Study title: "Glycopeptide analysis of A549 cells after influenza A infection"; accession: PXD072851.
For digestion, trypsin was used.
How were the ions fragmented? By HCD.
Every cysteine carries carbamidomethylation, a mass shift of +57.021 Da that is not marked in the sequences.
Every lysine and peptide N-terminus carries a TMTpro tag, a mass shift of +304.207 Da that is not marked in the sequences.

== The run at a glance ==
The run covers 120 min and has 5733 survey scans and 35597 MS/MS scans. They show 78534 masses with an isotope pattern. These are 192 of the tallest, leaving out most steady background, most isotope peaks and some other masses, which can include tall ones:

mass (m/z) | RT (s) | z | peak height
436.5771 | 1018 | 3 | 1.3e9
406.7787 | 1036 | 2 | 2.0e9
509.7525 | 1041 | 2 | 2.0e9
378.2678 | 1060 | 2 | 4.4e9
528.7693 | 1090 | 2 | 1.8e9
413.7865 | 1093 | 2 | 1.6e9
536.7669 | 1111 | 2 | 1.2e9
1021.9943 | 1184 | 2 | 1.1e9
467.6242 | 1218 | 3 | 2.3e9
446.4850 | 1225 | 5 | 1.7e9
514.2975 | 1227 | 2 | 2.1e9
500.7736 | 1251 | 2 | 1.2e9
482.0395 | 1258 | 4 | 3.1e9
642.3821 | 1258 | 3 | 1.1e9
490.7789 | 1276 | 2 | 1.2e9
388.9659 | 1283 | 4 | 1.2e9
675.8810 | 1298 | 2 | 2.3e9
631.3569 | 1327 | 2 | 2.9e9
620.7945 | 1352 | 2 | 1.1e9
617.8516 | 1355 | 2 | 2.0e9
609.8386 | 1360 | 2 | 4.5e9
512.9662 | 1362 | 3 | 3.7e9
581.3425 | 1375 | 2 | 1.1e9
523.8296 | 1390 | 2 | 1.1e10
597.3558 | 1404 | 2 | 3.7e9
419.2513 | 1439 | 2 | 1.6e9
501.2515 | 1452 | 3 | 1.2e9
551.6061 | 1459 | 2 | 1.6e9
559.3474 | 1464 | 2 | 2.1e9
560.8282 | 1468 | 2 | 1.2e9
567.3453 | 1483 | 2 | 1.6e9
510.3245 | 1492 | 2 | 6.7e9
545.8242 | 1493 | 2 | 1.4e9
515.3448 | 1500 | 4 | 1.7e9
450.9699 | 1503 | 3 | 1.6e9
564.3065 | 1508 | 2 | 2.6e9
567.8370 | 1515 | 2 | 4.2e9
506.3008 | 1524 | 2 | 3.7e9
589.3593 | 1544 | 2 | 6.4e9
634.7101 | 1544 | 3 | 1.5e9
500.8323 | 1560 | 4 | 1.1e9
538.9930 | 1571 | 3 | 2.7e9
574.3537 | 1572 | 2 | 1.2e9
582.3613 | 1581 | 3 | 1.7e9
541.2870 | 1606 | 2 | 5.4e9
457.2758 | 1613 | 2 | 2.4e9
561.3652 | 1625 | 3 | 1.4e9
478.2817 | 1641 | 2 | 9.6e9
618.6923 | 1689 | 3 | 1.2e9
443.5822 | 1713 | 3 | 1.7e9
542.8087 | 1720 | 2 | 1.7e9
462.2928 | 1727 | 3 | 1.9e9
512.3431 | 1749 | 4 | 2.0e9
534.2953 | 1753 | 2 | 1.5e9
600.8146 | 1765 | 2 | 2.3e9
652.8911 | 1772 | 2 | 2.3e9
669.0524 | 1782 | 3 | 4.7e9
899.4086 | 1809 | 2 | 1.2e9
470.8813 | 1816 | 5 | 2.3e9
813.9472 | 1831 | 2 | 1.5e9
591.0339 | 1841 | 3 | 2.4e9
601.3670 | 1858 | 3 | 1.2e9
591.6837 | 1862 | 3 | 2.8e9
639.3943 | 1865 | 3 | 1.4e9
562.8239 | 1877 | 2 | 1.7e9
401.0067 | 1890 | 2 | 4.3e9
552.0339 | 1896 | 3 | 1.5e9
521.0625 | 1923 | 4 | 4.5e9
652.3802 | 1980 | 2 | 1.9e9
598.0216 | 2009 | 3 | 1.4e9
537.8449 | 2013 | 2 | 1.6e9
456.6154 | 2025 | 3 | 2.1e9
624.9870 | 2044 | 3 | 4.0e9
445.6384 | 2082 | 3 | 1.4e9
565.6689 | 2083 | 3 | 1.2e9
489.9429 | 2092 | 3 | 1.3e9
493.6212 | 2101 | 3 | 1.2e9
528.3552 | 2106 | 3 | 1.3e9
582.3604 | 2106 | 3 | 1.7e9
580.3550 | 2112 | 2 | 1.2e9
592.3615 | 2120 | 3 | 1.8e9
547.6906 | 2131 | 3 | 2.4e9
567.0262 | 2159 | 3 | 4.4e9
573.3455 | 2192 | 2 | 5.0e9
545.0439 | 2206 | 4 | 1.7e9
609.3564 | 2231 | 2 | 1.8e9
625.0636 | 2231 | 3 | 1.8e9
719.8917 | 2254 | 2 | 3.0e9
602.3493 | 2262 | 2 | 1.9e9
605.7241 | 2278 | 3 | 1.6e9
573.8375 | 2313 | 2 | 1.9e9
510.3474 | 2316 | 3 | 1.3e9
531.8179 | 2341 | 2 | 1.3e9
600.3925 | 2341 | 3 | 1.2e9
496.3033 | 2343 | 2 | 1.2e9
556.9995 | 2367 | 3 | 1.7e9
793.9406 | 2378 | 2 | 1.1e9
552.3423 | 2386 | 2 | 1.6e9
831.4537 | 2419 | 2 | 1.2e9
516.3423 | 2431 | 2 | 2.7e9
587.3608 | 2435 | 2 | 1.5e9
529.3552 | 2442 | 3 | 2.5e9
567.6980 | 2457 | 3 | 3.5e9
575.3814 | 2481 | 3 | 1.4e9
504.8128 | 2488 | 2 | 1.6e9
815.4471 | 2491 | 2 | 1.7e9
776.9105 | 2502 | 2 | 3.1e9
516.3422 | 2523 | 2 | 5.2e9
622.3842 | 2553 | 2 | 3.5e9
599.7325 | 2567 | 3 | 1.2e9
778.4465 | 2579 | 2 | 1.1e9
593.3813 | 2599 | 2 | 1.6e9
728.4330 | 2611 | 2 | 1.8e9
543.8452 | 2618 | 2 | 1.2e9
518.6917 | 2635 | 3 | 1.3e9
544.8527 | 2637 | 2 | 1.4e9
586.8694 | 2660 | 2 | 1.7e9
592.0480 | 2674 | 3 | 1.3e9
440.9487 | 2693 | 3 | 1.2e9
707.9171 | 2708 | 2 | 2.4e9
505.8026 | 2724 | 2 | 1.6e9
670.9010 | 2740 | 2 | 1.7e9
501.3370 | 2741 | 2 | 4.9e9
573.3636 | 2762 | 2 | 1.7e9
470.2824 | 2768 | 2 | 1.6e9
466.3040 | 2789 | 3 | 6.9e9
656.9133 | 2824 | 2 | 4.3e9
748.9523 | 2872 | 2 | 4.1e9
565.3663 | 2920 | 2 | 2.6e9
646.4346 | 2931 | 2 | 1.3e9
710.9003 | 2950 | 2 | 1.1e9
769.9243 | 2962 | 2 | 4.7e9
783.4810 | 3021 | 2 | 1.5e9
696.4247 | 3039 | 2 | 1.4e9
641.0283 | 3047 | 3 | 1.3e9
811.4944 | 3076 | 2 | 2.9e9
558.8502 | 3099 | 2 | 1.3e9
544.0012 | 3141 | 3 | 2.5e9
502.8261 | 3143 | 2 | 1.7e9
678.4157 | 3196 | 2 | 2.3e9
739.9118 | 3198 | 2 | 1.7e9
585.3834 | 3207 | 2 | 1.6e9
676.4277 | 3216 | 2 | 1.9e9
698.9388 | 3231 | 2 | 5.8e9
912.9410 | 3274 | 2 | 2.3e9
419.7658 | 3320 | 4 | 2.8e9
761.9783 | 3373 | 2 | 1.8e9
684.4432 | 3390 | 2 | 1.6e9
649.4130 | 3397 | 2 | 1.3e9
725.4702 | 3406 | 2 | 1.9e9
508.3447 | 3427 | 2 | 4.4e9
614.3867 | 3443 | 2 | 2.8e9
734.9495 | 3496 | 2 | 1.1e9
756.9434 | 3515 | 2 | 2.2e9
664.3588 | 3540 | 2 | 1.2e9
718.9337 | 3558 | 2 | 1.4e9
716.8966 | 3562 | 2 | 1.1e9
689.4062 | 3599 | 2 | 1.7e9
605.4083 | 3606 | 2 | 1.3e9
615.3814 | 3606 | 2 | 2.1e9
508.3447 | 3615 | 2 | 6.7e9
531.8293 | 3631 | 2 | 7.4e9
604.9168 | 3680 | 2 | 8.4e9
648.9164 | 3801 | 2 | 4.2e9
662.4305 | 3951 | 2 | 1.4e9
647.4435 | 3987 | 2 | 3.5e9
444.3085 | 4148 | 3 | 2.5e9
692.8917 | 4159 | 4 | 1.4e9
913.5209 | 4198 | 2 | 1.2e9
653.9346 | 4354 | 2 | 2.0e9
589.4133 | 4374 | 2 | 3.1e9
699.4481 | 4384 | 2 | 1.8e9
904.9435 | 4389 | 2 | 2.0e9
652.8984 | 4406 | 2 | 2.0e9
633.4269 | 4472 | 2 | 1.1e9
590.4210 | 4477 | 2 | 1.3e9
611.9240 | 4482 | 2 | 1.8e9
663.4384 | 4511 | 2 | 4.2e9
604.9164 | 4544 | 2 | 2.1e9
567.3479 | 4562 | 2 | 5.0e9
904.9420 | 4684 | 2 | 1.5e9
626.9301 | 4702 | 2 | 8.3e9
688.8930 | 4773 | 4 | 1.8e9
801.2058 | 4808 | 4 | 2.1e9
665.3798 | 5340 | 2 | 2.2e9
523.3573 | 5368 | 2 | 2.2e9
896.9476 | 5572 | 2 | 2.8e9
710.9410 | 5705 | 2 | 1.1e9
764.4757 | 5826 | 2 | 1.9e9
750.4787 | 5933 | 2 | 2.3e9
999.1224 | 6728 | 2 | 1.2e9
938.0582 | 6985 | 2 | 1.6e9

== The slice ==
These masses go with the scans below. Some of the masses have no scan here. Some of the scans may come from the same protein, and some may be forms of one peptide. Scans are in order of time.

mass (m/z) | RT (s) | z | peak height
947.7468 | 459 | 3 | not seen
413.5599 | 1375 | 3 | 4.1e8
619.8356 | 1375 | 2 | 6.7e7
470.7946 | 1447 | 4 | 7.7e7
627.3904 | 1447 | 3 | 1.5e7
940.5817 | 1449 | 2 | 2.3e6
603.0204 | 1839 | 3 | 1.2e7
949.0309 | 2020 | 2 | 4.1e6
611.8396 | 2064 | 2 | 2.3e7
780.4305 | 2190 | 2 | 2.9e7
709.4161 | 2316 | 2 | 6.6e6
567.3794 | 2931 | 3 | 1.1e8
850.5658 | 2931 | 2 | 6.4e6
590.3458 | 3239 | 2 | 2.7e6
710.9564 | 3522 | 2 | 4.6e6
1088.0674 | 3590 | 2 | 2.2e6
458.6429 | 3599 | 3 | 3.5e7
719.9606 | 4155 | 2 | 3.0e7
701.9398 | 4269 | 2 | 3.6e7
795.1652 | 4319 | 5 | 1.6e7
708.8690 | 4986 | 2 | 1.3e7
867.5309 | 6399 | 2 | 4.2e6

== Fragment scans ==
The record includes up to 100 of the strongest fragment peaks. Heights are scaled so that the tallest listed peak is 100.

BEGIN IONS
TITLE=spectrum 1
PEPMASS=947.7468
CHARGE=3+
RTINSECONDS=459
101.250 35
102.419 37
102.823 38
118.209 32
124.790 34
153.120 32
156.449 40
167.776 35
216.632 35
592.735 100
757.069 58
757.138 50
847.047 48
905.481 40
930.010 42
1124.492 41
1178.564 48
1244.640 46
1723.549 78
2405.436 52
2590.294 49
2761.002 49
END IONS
Fragment ions: nothing assigned
Proposed peptide: unknown

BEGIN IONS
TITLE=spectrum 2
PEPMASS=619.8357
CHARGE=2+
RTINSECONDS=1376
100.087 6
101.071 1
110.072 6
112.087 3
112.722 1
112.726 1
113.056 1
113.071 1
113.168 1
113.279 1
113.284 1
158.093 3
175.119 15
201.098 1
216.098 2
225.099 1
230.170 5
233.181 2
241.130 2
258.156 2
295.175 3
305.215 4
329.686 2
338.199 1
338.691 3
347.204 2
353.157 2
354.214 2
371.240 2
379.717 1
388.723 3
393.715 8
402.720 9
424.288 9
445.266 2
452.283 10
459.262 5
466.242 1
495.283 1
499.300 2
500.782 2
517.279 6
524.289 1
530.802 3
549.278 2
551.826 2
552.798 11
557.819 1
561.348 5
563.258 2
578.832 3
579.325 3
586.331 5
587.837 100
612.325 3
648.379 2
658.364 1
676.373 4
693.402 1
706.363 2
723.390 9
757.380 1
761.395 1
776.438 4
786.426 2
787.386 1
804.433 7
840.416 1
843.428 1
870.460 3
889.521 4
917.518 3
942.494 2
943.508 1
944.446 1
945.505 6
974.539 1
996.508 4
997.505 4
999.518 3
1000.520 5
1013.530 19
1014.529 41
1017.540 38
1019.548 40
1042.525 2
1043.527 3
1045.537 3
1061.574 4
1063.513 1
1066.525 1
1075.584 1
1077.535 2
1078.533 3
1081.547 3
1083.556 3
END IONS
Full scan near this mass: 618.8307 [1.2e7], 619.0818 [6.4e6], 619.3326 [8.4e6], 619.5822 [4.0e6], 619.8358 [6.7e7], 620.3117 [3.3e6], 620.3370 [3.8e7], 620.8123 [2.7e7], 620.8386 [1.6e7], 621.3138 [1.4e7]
Fragment ions:
175.119 y1 +R
787.386 y6
452.283 b1 +F
676.373 b3 +HS
804.433 b4 +Q
402.720 b4(2+)
917.518 b5 +L
459.262 b5(2+)
158.093 y1-NH3
258.156 y2-CH4SO
371.240 y3-CH4SO
499.300 y4-CH4SO
586.331 y5-CH4SO
723.390 y6-CH4SO
658.364 b3-H2O
786.426 b4-H2O
393.715 b4-H2O(2+)
424.288 a1
561.348 a2
648.379 a3
776.438 a4
889.521 a5
587.837 prec-CH4SO(2+)
101.071 immonium Q
110.072 immonium H
112.087 immonium R-NH3
305.215 cleaved tag
Proposed peptide: FHSQLM[+15.9949]R, probability 95%

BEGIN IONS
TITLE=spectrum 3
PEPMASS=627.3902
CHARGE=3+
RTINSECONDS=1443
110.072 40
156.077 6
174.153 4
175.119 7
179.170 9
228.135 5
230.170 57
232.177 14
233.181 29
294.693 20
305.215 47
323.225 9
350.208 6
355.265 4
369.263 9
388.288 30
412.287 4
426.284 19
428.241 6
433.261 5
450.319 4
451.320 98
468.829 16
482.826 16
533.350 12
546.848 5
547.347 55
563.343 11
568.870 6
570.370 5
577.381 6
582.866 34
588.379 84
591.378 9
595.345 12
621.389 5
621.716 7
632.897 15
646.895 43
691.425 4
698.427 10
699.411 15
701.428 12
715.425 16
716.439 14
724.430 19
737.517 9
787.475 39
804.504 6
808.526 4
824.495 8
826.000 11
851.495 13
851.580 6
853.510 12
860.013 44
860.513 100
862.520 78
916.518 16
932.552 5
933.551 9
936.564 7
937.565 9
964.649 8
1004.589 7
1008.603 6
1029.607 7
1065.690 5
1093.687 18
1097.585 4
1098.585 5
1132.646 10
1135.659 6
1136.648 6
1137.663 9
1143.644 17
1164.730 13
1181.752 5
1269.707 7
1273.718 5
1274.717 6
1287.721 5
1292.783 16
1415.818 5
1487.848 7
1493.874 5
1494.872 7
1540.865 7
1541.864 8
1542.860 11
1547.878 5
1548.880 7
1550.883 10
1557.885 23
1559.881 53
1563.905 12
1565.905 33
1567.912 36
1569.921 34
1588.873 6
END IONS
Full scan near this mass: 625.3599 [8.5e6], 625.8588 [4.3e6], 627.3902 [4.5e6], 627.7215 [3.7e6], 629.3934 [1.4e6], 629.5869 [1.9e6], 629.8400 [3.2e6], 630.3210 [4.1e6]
Fragment ions:
451.320 y1 +K
588.379 y2 +H
294.693 y2(2+)
716.439 y3 +Q
787.475 y4 +A
916.518 y5 +E
1029.607 y6 +L
1143.644 y7 +N
737.517 b1 +K
369.263 b1(2+)
426.284 b2(2+) +N
964.649 b3 +L
482.826 b3(2+)
1093.687 b4 +E
547.347 b4(2+)
1164.730 b5 +A
582.866 b5(2+)
1292.783 b6 +Q
646.895 b6(2+)
715.425 b7(2+) +H
570.370 y2-H2O
698.427 y3-H2O
699.411 y3-NH3
350.208 y3-NH3(2+)
1065.690 a4
621.389 prec-H2O(3+)
621.716 prec-NH3(3+)
110.072 immonium H
305.215 cleaved tag
Proposed peptide: KNLEAQHK, probability 99%

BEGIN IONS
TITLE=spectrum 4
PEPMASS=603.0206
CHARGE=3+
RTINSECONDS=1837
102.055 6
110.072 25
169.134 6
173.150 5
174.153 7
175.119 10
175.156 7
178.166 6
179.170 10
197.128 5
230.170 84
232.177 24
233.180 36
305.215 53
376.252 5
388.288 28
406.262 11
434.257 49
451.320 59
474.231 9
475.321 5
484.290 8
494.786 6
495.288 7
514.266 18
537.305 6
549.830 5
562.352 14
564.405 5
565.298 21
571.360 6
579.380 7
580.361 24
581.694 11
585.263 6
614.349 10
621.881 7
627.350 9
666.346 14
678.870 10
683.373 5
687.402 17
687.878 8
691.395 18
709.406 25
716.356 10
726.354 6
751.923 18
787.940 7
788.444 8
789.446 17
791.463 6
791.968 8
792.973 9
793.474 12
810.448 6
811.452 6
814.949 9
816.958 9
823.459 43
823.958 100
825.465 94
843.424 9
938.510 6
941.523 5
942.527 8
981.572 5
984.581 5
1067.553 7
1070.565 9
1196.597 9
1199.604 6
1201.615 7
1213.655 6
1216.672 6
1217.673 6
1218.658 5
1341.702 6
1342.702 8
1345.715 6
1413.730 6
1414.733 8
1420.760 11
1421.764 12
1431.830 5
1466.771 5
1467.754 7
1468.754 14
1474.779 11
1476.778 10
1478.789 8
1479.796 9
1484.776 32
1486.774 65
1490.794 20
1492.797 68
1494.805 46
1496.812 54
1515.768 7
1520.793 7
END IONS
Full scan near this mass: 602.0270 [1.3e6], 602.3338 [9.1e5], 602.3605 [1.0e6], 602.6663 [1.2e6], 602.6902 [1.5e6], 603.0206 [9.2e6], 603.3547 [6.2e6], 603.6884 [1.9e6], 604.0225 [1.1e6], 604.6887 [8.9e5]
Fragment ions:
451.320 y1 +K
580.361 y2 +E
709.406 y3 +E
571.360 y4(2+) +K
621.881 y5(2+) +T
687.402 y6(2+) +M
434.257 b1 +E
565.298 b2 +M
666.346 b3 +T
549.830 b4(2+) +K
614.349 b5(2+) +E
678.870 b6(2+) +E
562.352 y2-H2O
691.395 y3-H2O
406.262 a1
537.305 a2
102.055 immonium E
305.215 cleaved tag
Proposed peptide: EMTKEEK, probability 99%

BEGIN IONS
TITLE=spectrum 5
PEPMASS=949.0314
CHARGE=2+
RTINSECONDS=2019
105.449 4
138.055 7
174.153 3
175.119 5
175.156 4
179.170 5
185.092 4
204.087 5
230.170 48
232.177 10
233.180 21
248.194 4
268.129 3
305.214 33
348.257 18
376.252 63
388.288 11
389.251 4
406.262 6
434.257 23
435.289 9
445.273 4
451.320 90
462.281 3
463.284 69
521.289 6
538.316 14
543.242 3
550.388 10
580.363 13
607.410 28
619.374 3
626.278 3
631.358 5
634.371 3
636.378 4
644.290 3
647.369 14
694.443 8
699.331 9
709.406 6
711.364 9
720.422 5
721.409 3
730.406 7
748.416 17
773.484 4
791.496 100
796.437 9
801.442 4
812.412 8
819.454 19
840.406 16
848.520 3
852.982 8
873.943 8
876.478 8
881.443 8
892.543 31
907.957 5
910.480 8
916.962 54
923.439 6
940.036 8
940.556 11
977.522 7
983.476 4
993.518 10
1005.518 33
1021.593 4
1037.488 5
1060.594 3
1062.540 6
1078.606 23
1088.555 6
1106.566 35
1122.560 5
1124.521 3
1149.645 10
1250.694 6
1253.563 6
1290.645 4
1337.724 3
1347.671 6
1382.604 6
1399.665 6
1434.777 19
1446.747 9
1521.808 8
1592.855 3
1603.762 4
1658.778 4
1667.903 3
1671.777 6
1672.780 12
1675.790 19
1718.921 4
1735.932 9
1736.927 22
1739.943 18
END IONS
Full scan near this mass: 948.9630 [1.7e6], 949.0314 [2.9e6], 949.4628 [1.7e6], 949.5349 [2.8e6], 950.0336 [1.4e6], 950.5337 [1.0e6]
Fragment ions:
451.320 y1 +K
550.388 y2 +V
607.410 y3 +G
694.443 y4 +S
791.496 y5 +P
892.543 y6 +T
1021.593 y7 +E
1078.606 y8 +G
1149.645 y9 +A
1250.694 y10 +T
1337.724 y11 +S
1434.777 y12 +P
1521.808 y13 +S
376.252 b1 +A
463.284 b2 +S
647.369 b4 +PS
748.416 b5 +T
819.454 b6 +A
876.478 b7 +G
1005.518 b8 +E
1106.566 b9 +T
1290.645 b11 +PS
1347.671 b12 +G
1446.747 b13 +V
773.484 y5-H2O
1060.594 y8-H2O
445.273 b2-H2O
730.406 b5-H2O
801.442 b6-H2O
1088.555 b9-H2O
348.257 a1
435.289 a2
619.374 a4
720.422 a5
977.522 a8
185.092 SP internal
543.242 PSTAGE internal
305.214 cleaved tag
Proposed peptide: ASPSTAGETPSGVK, probability 99%

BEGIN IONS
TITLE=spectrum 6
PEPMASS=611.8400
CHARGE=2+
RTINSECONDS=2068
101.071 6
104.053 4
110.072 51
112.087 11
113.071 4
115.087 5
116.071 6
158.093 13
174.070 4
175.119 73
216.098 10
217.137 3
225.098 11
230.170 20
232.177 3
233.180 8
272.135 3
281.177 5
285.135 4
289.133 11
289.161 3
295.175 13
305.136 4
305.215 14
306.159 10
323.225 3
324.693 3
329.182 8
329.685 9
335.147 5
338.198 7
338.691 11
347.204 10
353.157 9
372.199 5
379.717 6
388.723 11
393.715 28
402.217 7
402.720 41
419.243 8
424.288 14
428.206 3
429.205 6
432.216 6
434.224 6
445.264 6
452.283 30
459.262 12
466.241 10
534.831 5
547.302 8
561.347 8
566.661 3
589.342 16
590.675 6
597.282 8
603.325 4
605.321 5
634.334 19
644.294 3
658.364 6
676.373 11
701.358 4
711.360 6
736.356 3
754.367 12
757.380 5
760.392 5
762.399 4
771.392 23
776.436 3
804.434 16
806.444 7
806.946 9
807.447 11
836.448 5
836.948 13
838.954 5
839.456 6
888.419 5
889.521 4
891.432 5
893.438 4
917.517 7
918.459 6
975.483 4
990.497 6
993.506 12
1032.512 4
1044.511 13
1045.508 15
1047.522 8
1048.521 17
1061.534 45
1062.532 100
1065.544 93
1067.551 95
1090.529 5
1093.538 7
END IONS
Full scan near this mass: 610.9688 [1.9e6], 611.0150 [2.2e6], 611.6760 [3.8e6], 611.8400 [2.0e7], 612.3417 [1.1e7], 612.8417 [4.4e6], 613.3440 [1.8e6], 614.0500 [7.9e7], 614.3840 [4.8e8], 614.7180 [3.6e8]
Relative to scan 2, the neutral mass is about 15.99 Da lighter. Shared peaks include scan 2's b1, b3, b4, b4(2+), b5, b5(2+) and y1. Shifted by that mass: scan 2's y6 to 771.392.
Fragment ions:
175.119 y1 +R
306.159 y2 +M
419.243 y3 +L
547.302 y4 +Q
634.334 y5 +S
771.392 y6 +H
452.283 b1 +F
589.342 b2 +H
676.373 b3 +S
804.434 b4 +Q
402.720 b4(2+)
917.517 b5 +L
459.262 b5(2+)
158.093 y1-NH3
289.133 y2-NH3
402.217 y3-NH3
754.367 y6-NH3
658.364 b3-H2O
393.715 b4-H2O(2+)
424.288 a1
561.347 a2
776.436 a4
889.521 a5
603.325 prec-NH3(2+)
329.182 SQL internal
335.147 HSQ-H2O internal
353.157 HSQ internal
466.241 HSQL internal
101.071 immonium Q
104.053 immonium M
110.072 immonium H
112.087 immonium R-NH3
305.215 cleaved tag
Proposed peptide: FHSQLMR, probability 99%

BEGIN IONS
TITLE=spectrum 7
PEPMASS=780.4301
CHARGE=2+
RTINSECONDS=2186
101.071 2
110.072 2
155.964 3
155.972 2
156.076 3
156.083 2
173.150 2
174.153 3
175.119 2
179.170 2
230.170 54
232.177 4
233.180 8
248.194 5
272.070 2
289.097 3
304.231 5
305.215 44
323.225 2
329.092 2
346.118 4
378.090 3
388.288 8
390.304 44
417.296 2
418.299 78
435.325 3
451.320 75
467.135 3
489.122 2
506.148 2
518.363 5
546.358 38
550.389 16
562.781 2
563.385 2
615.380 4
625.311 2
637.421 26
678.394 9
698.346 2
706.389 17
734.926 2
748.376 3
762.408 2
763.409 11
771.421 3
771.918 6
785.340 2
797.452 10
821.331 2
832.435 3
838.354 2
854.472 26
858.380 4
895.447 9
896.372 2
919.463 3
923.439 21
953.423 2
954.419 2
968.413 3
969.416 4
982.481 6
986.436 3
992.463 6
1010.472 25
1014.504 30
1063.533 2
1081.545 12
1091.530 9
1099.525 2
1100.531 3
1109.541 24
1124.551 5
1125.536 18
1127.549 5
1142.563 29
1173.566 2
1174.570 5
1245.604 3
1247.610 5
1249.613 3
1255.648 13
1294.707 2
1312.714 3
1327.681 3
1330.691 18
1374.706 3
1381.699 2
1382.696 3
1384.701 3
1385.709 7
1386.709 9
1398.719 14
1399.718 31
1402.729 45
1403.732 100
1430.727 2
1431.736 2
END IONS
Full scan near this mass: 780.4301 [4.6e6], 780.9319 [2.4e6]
Fragment ions:
451.320 y1 +K
550.389 y2 +V
637.421 y3 +S
797.452 y4 +C
854.472 y5 +G
1014.504 y6 +C
1142.563 y7 +Q
418.299 b1 +I
546.358 b2 +Q
706.389 b3 +C
763.409 b4 +G
923.439 b5 +C
1010.472 b6 +S
1109.541 b7 +V
1124.551 y7-H2O
1125.536 y7-NH3
562.781 y7-H2O(2+)
992.463 b6-H2O
1091.530 b7-H2O
390.304 a1
518.363 a2
678.394 a3
895.447 a5
982.481 a6
1081.545 a7
771.421 prec-H2O(2+)
771.918 prec-NH3(2+)
289.097 QC internal
346.118 QCG internal
378.090 CGC internal
506.148 QCGC internal
101.071 immonium Q
305.215 cleaved tag
Proposed peptide: IQCGCSVK, probability 99%

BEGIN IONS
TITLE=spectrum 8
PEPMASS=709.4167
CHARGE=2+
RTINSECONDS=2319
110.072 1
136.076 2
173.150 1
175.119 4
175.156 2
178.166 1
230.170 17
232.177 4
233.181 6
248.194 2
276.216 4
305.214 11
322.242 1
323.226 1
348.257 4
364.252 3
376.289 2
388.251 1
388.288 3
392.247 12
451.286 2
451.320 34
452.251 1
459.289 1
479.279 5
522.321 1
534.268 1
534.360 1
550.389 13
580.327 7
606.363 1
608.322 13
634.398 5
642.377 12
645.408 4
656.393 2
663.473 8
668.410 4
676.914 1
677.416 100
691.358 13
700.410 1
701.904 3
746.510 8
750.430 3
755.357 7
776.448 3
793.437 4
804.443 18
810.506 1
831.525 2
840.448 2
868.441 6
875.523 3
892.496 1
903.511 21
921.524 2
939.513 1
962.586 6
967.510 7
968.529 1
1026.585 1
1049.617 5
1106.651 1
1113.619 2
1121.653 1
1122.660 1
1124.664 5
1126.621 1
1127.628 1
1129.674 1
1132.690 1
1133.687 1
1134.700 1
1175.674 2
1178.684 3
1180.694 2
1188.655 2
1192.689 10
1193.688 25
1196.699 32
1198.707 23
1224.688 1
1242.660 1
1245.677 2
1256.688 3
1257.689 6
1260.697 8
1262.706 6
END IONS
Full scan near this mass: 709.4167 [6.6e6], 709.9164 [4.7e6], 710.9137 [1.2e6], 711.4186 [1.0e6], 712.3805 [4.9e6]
Fragment ions:
451.320 y1 +K
550.389 y2 +V
663.473 y3 +L
810.506 y4 +M[+15.9949]
1026.585 y6 +SE
392.247 b1 +S
479.279 b2 +S
608.322 b3 +E
755.357 b4 +M[+15.9949]
868.441 b5 +L
967.510 b6 +V
746.510 y4-CH4SO
962.586 y6-CH4SO
691.358 b4-CH4SO
804.443 b5-CH4SO
903.511 b6-CH4SO
364.252 a1
451.286 a2
580.327 a3
840.448 a5
939.513 a6
677.416 prec-CH4SO(2+)
700.410 prec-H2O(2+)
305.214 cleaved tag
Proposed peptide: SSEM[+15.9949]LVK, probability 99%

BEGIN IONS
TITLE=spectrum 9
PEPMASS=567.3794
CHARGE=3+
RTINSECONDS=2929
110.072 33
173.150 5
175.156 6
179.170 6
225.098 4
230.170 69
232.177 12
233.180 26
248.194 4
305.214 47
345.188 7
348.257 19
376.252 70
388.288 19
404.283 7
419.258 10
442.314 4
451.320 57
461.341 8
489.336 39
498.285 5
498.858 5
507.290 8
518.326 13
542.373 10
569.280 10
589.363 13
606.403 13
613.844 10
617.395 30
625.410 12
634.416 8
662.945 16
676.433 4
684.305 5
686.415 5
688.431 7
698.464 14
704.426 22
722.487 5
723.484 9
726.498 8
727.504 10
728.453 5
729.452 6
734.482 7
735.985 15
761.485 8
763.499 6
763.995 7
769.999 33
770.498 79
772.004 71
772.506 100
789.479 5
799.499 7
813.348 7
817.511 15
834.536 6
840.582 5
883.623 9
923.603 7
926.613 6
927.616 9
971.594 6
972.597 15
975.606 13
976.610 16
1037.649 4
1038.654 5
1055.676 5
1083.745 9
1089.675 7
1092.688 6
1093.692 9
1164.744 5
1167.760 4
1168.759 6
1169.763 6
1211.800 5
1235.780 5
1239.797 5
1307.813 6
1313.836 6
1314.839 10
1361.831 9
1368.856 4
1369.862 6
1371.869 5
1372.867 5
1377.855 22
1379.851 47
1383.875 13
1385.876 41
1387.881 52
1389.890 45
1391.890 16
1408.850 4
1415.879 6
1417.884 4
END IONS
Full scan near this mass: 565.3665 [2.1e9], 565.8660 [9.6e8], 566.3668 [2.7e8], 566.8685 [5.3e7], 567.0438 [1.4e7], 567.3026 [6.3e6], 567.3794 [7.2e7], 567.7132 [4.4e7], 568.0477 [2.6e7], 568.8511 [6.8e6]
Fragment ions:
451.320 y1 +K
883.623 y2 +K
442.314 y2(2+)
498.858 y3(2+) +L
1083.745 y4 +S
542.373 y4(2+)
1211.800 y5 +Q
606.403 y5(2+)
662.945 y6(2+) +I
376.252 b1 +A
489.336 b2 +I
617.395 b3 +Q
704.426 b4 +S
817.511 b5 +L
625.410 b6(2+) +K
686.415 b4-H2O
799.499 b5-H2O
348.257 a1
461.341 a2
676.433 a4
761.485 QSLK internal
305.214 cleaved tag
Proposed peptide: AIQSLKK, probability 99%

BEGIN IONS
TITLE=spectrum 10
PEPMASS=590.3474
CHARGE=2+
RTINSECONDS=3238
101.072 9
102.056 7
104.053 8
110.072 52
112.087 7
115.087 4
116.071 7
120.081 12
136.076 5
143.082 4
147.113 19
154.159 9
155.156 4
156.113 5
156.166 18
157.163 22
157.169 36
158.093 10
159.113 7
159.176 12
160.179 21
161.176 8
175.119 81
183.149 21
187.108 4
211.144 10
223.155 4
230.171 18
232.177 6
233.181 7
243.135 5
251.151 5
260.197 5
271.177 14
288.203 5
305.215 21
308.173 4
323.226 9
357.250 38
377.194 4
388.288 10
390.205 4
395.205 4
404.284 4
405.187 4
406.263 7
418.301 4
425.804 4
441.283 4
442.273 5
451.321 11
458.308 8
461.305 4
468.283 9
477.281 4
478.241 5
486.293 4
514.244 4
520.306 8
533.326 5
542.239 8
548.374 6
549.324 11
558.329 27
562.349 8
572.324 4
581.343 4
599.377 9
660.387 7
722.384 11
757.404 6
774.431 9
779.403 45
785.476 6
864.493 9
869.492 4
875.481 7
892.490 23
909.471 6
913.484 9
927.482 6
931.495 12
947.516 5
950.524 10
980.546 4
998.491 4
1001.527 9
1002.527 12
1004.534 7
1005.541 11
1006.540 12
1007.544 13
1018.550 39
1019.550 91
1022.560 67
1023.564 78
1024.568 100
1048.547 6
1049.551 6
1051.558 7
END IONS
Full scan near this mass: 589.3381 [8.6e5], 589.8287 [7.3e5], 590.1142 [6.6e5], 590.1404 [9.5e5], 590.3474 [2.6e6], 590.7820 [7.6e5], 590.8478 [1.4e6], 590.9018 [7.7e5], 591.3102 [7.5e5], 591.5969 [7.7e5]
Fragment ions:
175.119 y1 +R
288.203 y2 +I
458.308 y4 +GL
660.387 y6 +AM
774.431 y7 +N
406.263 b1 +T
520.306 b2 +N
722.384 b4 +AM
779.403 b5 +G
892.490 b6 +L
158.093 y1-NH3
271.177 y2-NH3
441.283 y4-NH3
572.324 y5-NH3
757.404 y7-NH3
864.493 a6
581.343 prec-H2O(2+)
104.053 immonium M
112.087 immonium R-NH3
305.215 cleaved tag
Proposed peptide: TNAMGLIR, probability 98%

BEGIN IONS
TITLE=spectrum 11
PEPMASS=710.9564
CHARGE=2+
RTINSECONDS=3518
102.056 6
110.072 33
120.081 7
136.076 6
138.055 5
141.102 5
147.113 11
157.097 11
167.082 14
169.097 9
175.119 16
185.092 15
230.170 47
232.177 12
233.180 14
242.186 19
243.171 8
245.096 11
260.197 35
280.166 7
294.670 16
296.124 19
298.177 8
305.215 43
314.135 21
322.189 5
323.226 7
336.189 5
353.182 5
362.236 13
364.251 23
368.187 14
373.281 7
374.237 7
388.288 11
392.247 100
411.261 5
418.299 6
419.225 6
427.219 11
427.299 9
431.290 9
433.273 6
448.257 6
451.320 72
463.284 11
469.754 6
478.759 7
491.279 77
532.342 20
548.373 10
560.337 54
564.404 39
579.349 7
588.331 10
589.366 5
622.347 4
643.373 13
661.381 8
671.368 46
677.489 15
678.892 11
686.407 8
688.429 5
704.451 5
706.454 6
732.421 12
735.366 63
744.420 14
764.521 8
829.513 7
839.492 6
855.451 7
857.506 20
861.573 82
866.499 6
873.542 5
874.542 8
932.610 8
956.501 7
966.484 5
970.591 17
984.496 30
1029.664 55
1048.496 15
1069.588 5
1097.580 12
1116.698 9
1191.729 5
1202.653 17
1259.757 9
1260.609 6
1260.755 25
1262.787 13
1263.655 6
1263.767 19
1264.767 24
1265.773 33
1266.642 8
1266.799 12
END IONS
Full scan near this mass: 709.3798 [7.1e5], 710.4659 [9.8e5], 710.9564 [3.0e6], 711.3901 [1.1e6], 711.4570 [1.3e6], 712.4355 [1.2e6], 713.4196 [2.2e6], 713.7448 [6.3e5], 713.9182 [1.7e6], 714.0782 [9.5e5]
Fragment ions:
451.320 y1 +K
564.404 y2 +L
677.489 y3 +I
764.521 y4 +S
861.573 y5 +P
431.290 y5(2+)
932.610 y6 +A
1029.664 y7 +P
392.247 b1 +S
560.337 b3 +PA
744.420 b5 +PS
857.506 b6 +I
970.591 b7 +L
839.492 b6-H2O
364.251 a1
532.342 a3
829.513 a6
280.166 PSI-H2O internal
298.177 PSI internal
353.182 PAPS internal
411.261 PSIL internal
579.349 PAPSIL internal
305.215 cleaved tag
Proposed peptide: SPAPSILK, probability 99%

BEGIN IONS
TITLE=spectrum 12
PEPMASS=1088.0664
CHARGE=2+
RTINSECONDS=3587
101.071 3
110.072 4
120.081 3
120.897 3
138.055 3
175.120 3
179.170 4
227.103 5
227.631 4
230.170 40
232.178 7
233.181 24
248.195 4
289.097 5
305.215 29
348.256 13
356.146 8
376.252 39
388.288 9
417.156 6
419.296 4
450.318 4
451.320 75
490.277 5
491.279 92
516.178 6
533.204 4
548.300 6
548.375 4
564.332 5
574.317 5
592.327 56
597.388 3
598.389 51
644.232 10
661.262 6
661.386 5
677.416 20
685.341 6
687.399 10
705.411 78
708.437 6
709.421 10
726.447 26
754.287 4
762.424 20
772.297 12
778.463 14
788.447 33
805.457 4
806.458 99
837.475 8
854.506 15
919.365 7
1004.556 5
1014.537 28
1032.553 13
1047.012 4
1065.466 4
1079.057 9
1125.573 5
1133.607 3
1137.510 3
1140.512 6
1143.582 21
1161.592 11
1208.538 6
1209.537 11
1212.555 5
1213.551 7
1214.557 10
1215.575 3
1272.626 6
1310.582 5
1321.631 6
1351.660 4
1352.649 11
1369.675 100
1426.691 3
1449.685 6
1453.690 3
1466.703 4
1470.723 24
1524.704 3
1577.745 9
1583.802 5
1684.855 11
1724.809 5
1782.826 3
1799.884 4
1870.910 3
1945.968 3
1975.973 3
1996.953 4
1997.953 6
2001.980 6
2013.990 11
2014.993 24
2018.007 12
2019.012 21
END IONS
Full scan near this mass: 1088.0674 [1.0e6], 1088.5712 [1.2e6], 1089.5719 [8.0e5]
Fragment ions:
451.320 y1 +K
598.389 y2 +F
726.447 y3 +Q
854.506 y4 +Q
1014.537 y5 +C
1143.582 y6 +E
1272.626 y7 +E
1369.675 y8 +P
685.341 y8(2+)
1470.723 y9 +T
1583.802 y10 +L
1684.855 y11 +T
1799.884 y12 +D
376.252 b1 +A
491.279 b2 +D
592.327 b3 +T
705.411 b4 +L
806.458 b5 +T
1032.553 b7 +PE
1161.592 b8 +E
1321.631 b9 +C
1449.685 b10 +Q
1577.745 b11 +Q
1724.809 b12 +F
708.437 y3-H2O
709.421 y3-NH3
837.475 y4-NH3
1125.573 y6-H2O
1351.660 y8-H2O
1352.649 y8-NH3
1453.690 y9-NH3
574.317 b3-H2O
687.399 b4-H2O
788.447 b5-H2O
348.256 a1
564.332 a3
677.416 a4
778.463 a5
1004.556 a7
1133.607 a8
1079.057 prec-H2O(2+)
227.103 PE internal
289.097 CQ internal
356.146 PEE internal
417.156 CQQ internal
516.178 PEEC internal
644.232 PEECQ internal
772.297 PEECQQ internal
101.071 immonium Q
120.081 immonium F
305.215 cleaved tag
Proposed peptide: ADTLTPEECQQFK, probability 99%

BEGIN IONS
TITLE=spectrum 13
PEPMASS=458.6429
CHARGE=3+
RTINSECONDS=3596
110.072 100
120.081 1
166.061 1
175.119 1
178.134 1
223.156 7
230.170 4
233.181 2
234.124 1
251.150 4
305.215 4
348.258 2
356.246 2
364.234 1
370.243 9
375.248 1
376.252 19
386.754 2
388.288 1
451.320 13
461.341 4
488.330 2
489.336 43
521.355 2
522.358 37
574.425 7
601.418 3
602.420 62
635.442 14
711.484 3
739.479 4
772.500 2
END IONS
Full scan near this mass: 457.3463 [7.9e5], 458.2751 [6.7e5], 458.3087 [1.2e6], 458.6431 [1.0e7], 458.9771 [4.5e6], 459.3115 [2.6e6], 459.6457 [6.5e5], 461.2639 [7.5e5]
Fragment ions:
451.320 y1 +K
522.358 y2 +A
635.442 y3 +I
772.500 y4 +H
386.754 y4(2+)
376.252 b1 +A
489.336 b2 +L
602.420 b3 +L
739.479 b4 +H
370.243 b4(2+)
348.258 a1
461.341 a2
574.425 a3
711.484 a4
223.156 LH-CO internal
251.150 LH internal
364.234 LLH internal
110.072 immonium H
305.215 cleaved tag
Proposed peptide: ALLHIAK, probability 99%

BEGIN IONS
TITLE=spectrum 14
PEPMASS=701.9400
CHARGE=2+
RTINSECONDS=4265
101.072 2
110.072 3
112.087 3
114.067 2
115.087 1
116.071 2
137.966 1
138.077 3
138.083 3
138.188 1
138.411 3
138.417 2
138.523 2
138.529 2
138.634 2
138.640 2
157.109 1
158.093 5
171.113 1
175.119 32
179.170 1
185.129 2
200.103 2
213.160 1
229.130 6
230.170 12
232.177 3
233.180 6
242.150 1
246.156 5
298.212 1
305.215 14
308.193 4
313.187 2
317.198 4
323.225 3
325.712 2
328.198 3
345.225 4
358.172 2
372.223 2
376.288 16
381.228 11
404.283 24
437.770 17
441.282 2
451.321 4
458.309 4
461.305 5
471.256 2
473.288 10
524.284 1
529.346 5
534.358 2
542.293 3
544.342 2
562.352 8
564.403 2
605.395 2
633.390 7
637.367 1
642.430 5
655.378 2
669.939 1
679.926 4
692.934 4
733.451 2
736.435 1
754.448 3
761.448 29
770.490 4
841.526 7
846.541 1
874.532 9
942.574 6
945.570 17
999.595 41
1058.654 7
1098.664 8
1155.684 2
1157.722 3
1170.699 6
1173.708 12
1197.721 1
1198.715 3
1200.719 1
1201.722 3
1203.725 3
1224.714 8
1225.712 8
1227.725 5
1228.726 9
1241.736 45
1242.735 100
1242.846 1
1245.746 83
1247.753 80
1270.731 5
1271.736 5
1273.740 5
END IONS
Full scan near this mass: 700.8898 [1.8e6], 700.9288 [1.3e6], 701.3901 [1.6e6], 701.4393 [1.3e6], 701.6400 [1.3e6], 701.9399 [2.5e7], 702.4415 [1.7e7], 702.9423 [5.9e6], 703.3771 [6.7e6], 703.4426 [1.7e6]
Fragment ions:
175.119 y1 +R
246.156 y2 +A
345.225 y3 +V
458.309 y4 +L
529.346 y5 +A
642.430 y6 +L
770.490 y7 +Q
841.526 y8 +A
942.574 y9 +T
999.595 y10 +G
404.283 b1 +V
461.305 b2 +G
562.352 b3 +T
633.390 b4 +A
761.448 b5 +Q
874.532 b6 +L
945.570 b7 +A
1058.654 b8 +L
1157.722 b9 +V
157.109 y1-H2O
158.093 y1-NH3
229.130 y2-NH3
328.198 y3-NH3
441.282 y4-NH3
544.342 b3-H2O
376.288 a1
534.358 a3
605.395 a4
733.451 a5
846.541 a6
692.934 prec-H2O(2+)
298.212 LAL internal
313.187 AQL internal
358.172 GTAQ internal
101.072 immonium Q
112.087 immonium R-NH3
305.215 cleaved tag
Proposed peptide: VGTAQLALVAR, probability 99%

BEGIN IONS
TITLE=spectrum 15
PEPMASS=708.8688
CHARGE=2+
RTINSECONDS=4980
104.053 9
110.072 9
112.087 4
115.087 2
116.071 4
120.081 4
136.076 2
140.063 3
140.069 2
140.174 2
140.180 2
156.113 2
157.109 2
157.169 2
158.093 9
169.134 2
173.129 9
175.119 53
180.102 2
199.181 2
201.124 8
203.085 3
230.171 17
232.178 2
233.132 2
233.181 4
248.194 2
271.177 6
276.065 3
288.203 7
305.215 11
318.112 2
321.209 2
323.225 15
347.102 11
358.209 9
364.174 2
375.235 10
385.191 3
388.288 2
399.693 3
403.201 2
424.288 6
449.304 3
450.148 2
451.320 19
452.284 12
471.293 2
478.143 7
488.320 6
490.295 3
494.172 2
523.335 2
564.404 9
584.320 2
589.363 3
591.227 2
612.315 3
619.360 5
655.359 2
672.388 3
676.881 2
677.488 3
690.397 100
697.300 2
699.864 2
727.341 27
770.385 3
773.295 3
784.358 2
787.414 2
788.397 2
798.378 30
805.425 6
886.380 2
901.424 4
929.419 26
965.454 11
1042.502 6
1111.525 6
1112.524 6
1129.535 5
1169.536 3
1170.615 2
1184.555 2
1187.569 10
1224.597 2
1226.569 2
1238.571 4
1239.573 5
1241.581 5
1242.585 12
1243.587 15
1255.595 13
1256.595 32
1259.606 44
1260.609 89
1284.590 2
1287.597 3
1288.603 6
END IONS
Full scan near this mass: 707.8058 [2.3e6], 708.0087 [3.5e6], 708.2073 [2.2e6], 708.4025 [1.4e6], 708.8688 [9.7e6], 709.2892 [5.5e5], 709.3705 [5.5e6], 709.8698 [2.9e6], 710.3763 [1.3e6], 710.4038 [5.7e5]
Fragment ions:
175.119 y1 +R
288.203 y2 +I
375.235 y3 +S
488.320 y4 +I
619.360 y5 +M
690.397 y6 +A
805.425 y7 +D
965.454 y8 +C
452.284 b1 +F
612.315 b2 +C
727.341 b3 +D
798.378 b4 +A
929.419 b5 +M
1042.502 b6 +I
1129.535 b7 +S
157.109 y1-H2O
158.093 y1-NH3
271.177 y2-NH3
358.209 y3-NH3
471.293 y4-NH3
672.388 y6-H2O
787.414 y7-H2O
788.397 y7-NH3
1111.525 b7-H2O
424.288 a1
584.320 a2
770.385 a4
901.424 a5
699.864 prec-H2O(2+)
173.129 IS-CO internal
201.124 IS internal
203.085 AM internal
276.065 CD internal
318.112 DAM internal
347.102 CDA internal
403.201 AMIS internal
478.143 CDAM internal
104.053 immonium M
112.087 immonium R-NH3
120.081 immonium F
305.215 cleaved tag
1112.524 b7-H2O+i
Proposed peptide: FCDAMISIR, probability 99%

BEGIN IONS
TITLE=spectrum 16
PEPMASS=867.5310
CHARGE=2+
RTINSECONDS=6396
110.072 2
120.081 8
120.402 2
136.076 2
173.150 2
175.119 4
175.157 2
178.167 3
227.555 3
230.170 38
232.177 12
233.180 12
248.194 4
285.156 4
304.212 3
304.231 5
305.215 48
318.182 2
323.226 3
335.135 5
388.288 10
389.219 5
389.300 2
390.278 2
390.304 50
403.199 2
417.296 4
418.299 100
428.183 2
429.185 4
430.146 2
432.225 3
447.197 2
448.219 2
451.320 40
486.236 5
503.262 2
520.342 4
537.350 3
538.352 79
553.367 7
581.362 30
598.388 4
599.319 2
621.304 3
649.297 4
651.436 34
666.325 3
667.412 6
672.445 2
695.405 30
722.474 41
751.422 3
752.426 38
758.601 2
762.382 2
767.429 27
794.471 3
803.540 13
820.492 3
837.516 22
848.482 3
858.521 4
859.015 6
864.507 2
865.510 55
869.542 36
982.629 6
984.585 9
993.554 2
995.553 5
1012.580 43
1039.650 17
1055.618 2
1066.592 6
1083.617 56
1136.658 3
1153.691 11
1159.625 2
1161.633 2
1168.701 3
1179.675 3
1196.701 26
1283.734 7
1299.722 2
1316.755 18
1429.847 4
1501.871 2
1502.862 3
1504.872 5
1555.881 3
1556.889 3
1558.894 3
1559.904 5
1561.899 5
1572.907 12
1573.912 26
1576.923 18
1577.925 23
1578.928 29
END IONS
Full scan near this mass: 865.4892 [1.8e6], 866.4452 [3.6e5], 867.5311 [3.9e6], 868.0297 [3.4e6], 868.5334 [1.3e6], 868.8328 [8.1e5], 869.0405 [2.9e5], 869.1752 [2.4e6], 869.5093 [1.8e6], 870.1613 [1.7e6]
Fragment ions:
451.320 y1 +K
538.352 y2 +S
651.436 y3 +I
722.474 y4 +A
869.542 y5 +F
982.629 y6 +L
1039.650 y7 +G
1153.691 y8 +N
1316.755 y9 +Y
418.299 b1 +I
581.362 b2 +Y
695.405 b3 +N
752.426 b4 +G
865.510 b5 +L
1012.580 b6 +F
1083.617 b7 +A
1196.701 b8 +I
1283.734 b9 +S
520.342 y2-H2O
1136.658 y8-NH3
1299.722 y9-NH3
848.482 b5-NH3
995.553 b6-NH3
1066.592 b7-NH3
1179.675 b8-NH3
390.304 a1
553.367 a2
667.412 a3
837.516 a5
984.585 a6
1055.618 a7
1168.701 a8
858.521 prec-H2O(2+)
859.015 prec-NH3(2+)
285.156 NGL internal
318.182 GLF internal
335.135 YNG internal
389.219 GLFA internal
432.225 NGLF internal
448.219 YNGL internal
120.081 immonium F
136.076 immonium Y
305.215 cleaved tag
Proposed peptide: IYNGLFAISK, probability 99%

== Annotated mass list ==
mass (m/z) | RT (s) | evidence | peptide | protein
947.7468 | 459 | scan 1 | no label | -
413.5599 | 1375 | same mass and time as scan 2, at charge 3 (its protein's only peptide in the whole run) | FHSQLM[+15.9949]R | SRP9 (rests on one peptide)
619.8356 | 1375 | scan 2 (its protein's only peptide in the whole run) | FHSQLM[+15.9949]R | SRP9 (rests on one peptide)
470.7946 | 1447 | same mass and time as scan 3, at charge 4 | KNLEAQHK | SEPTIN7
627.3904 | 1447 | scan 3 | KNLEAQHK | SEPTIN7
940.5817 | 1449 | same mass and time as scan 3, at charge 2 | KNLEAQHK | SEPTIN7
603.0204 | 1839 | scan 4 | EMTKEEK | EIF2B4
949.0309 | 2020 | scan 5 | ASPSTAGETPSGVK | EIF2B4
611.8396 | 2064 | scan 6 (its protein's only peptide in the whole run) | FHSQLMR | SRP9 (rests on one peptide)
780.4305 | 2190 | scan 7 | IQCGCSVK | GLDC
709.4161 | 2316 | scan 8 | SSEM[+15.9949]LVK | KLC2
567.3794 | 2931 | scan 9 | AIQSLKK | ATP5MGL (or a close relative)
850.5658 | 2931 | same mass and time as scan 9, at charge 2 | AIQSLKK | ATP5MGL (or a close relative)
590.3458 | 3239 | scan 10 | TNAMGLIR | KIF14
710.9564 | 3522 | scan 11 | SPAPSILK | KIF14
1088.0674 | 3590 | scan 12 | ADTLTPEECQQFK | SEPTIN7
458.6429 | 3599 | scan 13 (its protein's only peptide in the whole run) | ALLHIAK | MED24 (rests on one peptide)
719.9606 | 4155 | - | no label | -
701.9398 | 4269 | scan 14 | VGTAQLALVAR | EIF2B4
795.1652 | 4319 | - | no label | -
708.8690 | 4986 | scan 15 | FCDAMISIR | GLDC
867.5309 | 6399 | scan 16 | IYNGLFAISK | KIF14

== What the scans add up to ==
- Scans 3 and 12: 2 peptides of Septin-7 (SEPTIN7, Q16181). These scans cover residues 196-208 and 388-395 of its 437 residues.
- Scans 4, 5 and 14: 3 peptides of Translation initiation factor eIF2B subunit delta (EIF2B4, Q9UI10). These scans cover residues 30-36, 129-142 and 418-428 of its 523 residues.
- Scans 7 and 15: 2 peptides of Glycine dehydrogenase (decarboxylating), mitochondrial (GLDC, P23378). These scans cover residues 440-447 and 919-927 of its 1020 residues.
- Scans 10, 11 and 16: 3 peptides of Kinesin-like protein KIF14 (KIF14, Q15058). These scans cover residues 298-305, 1274-1283 and 1458-1465 of its 1648 residues.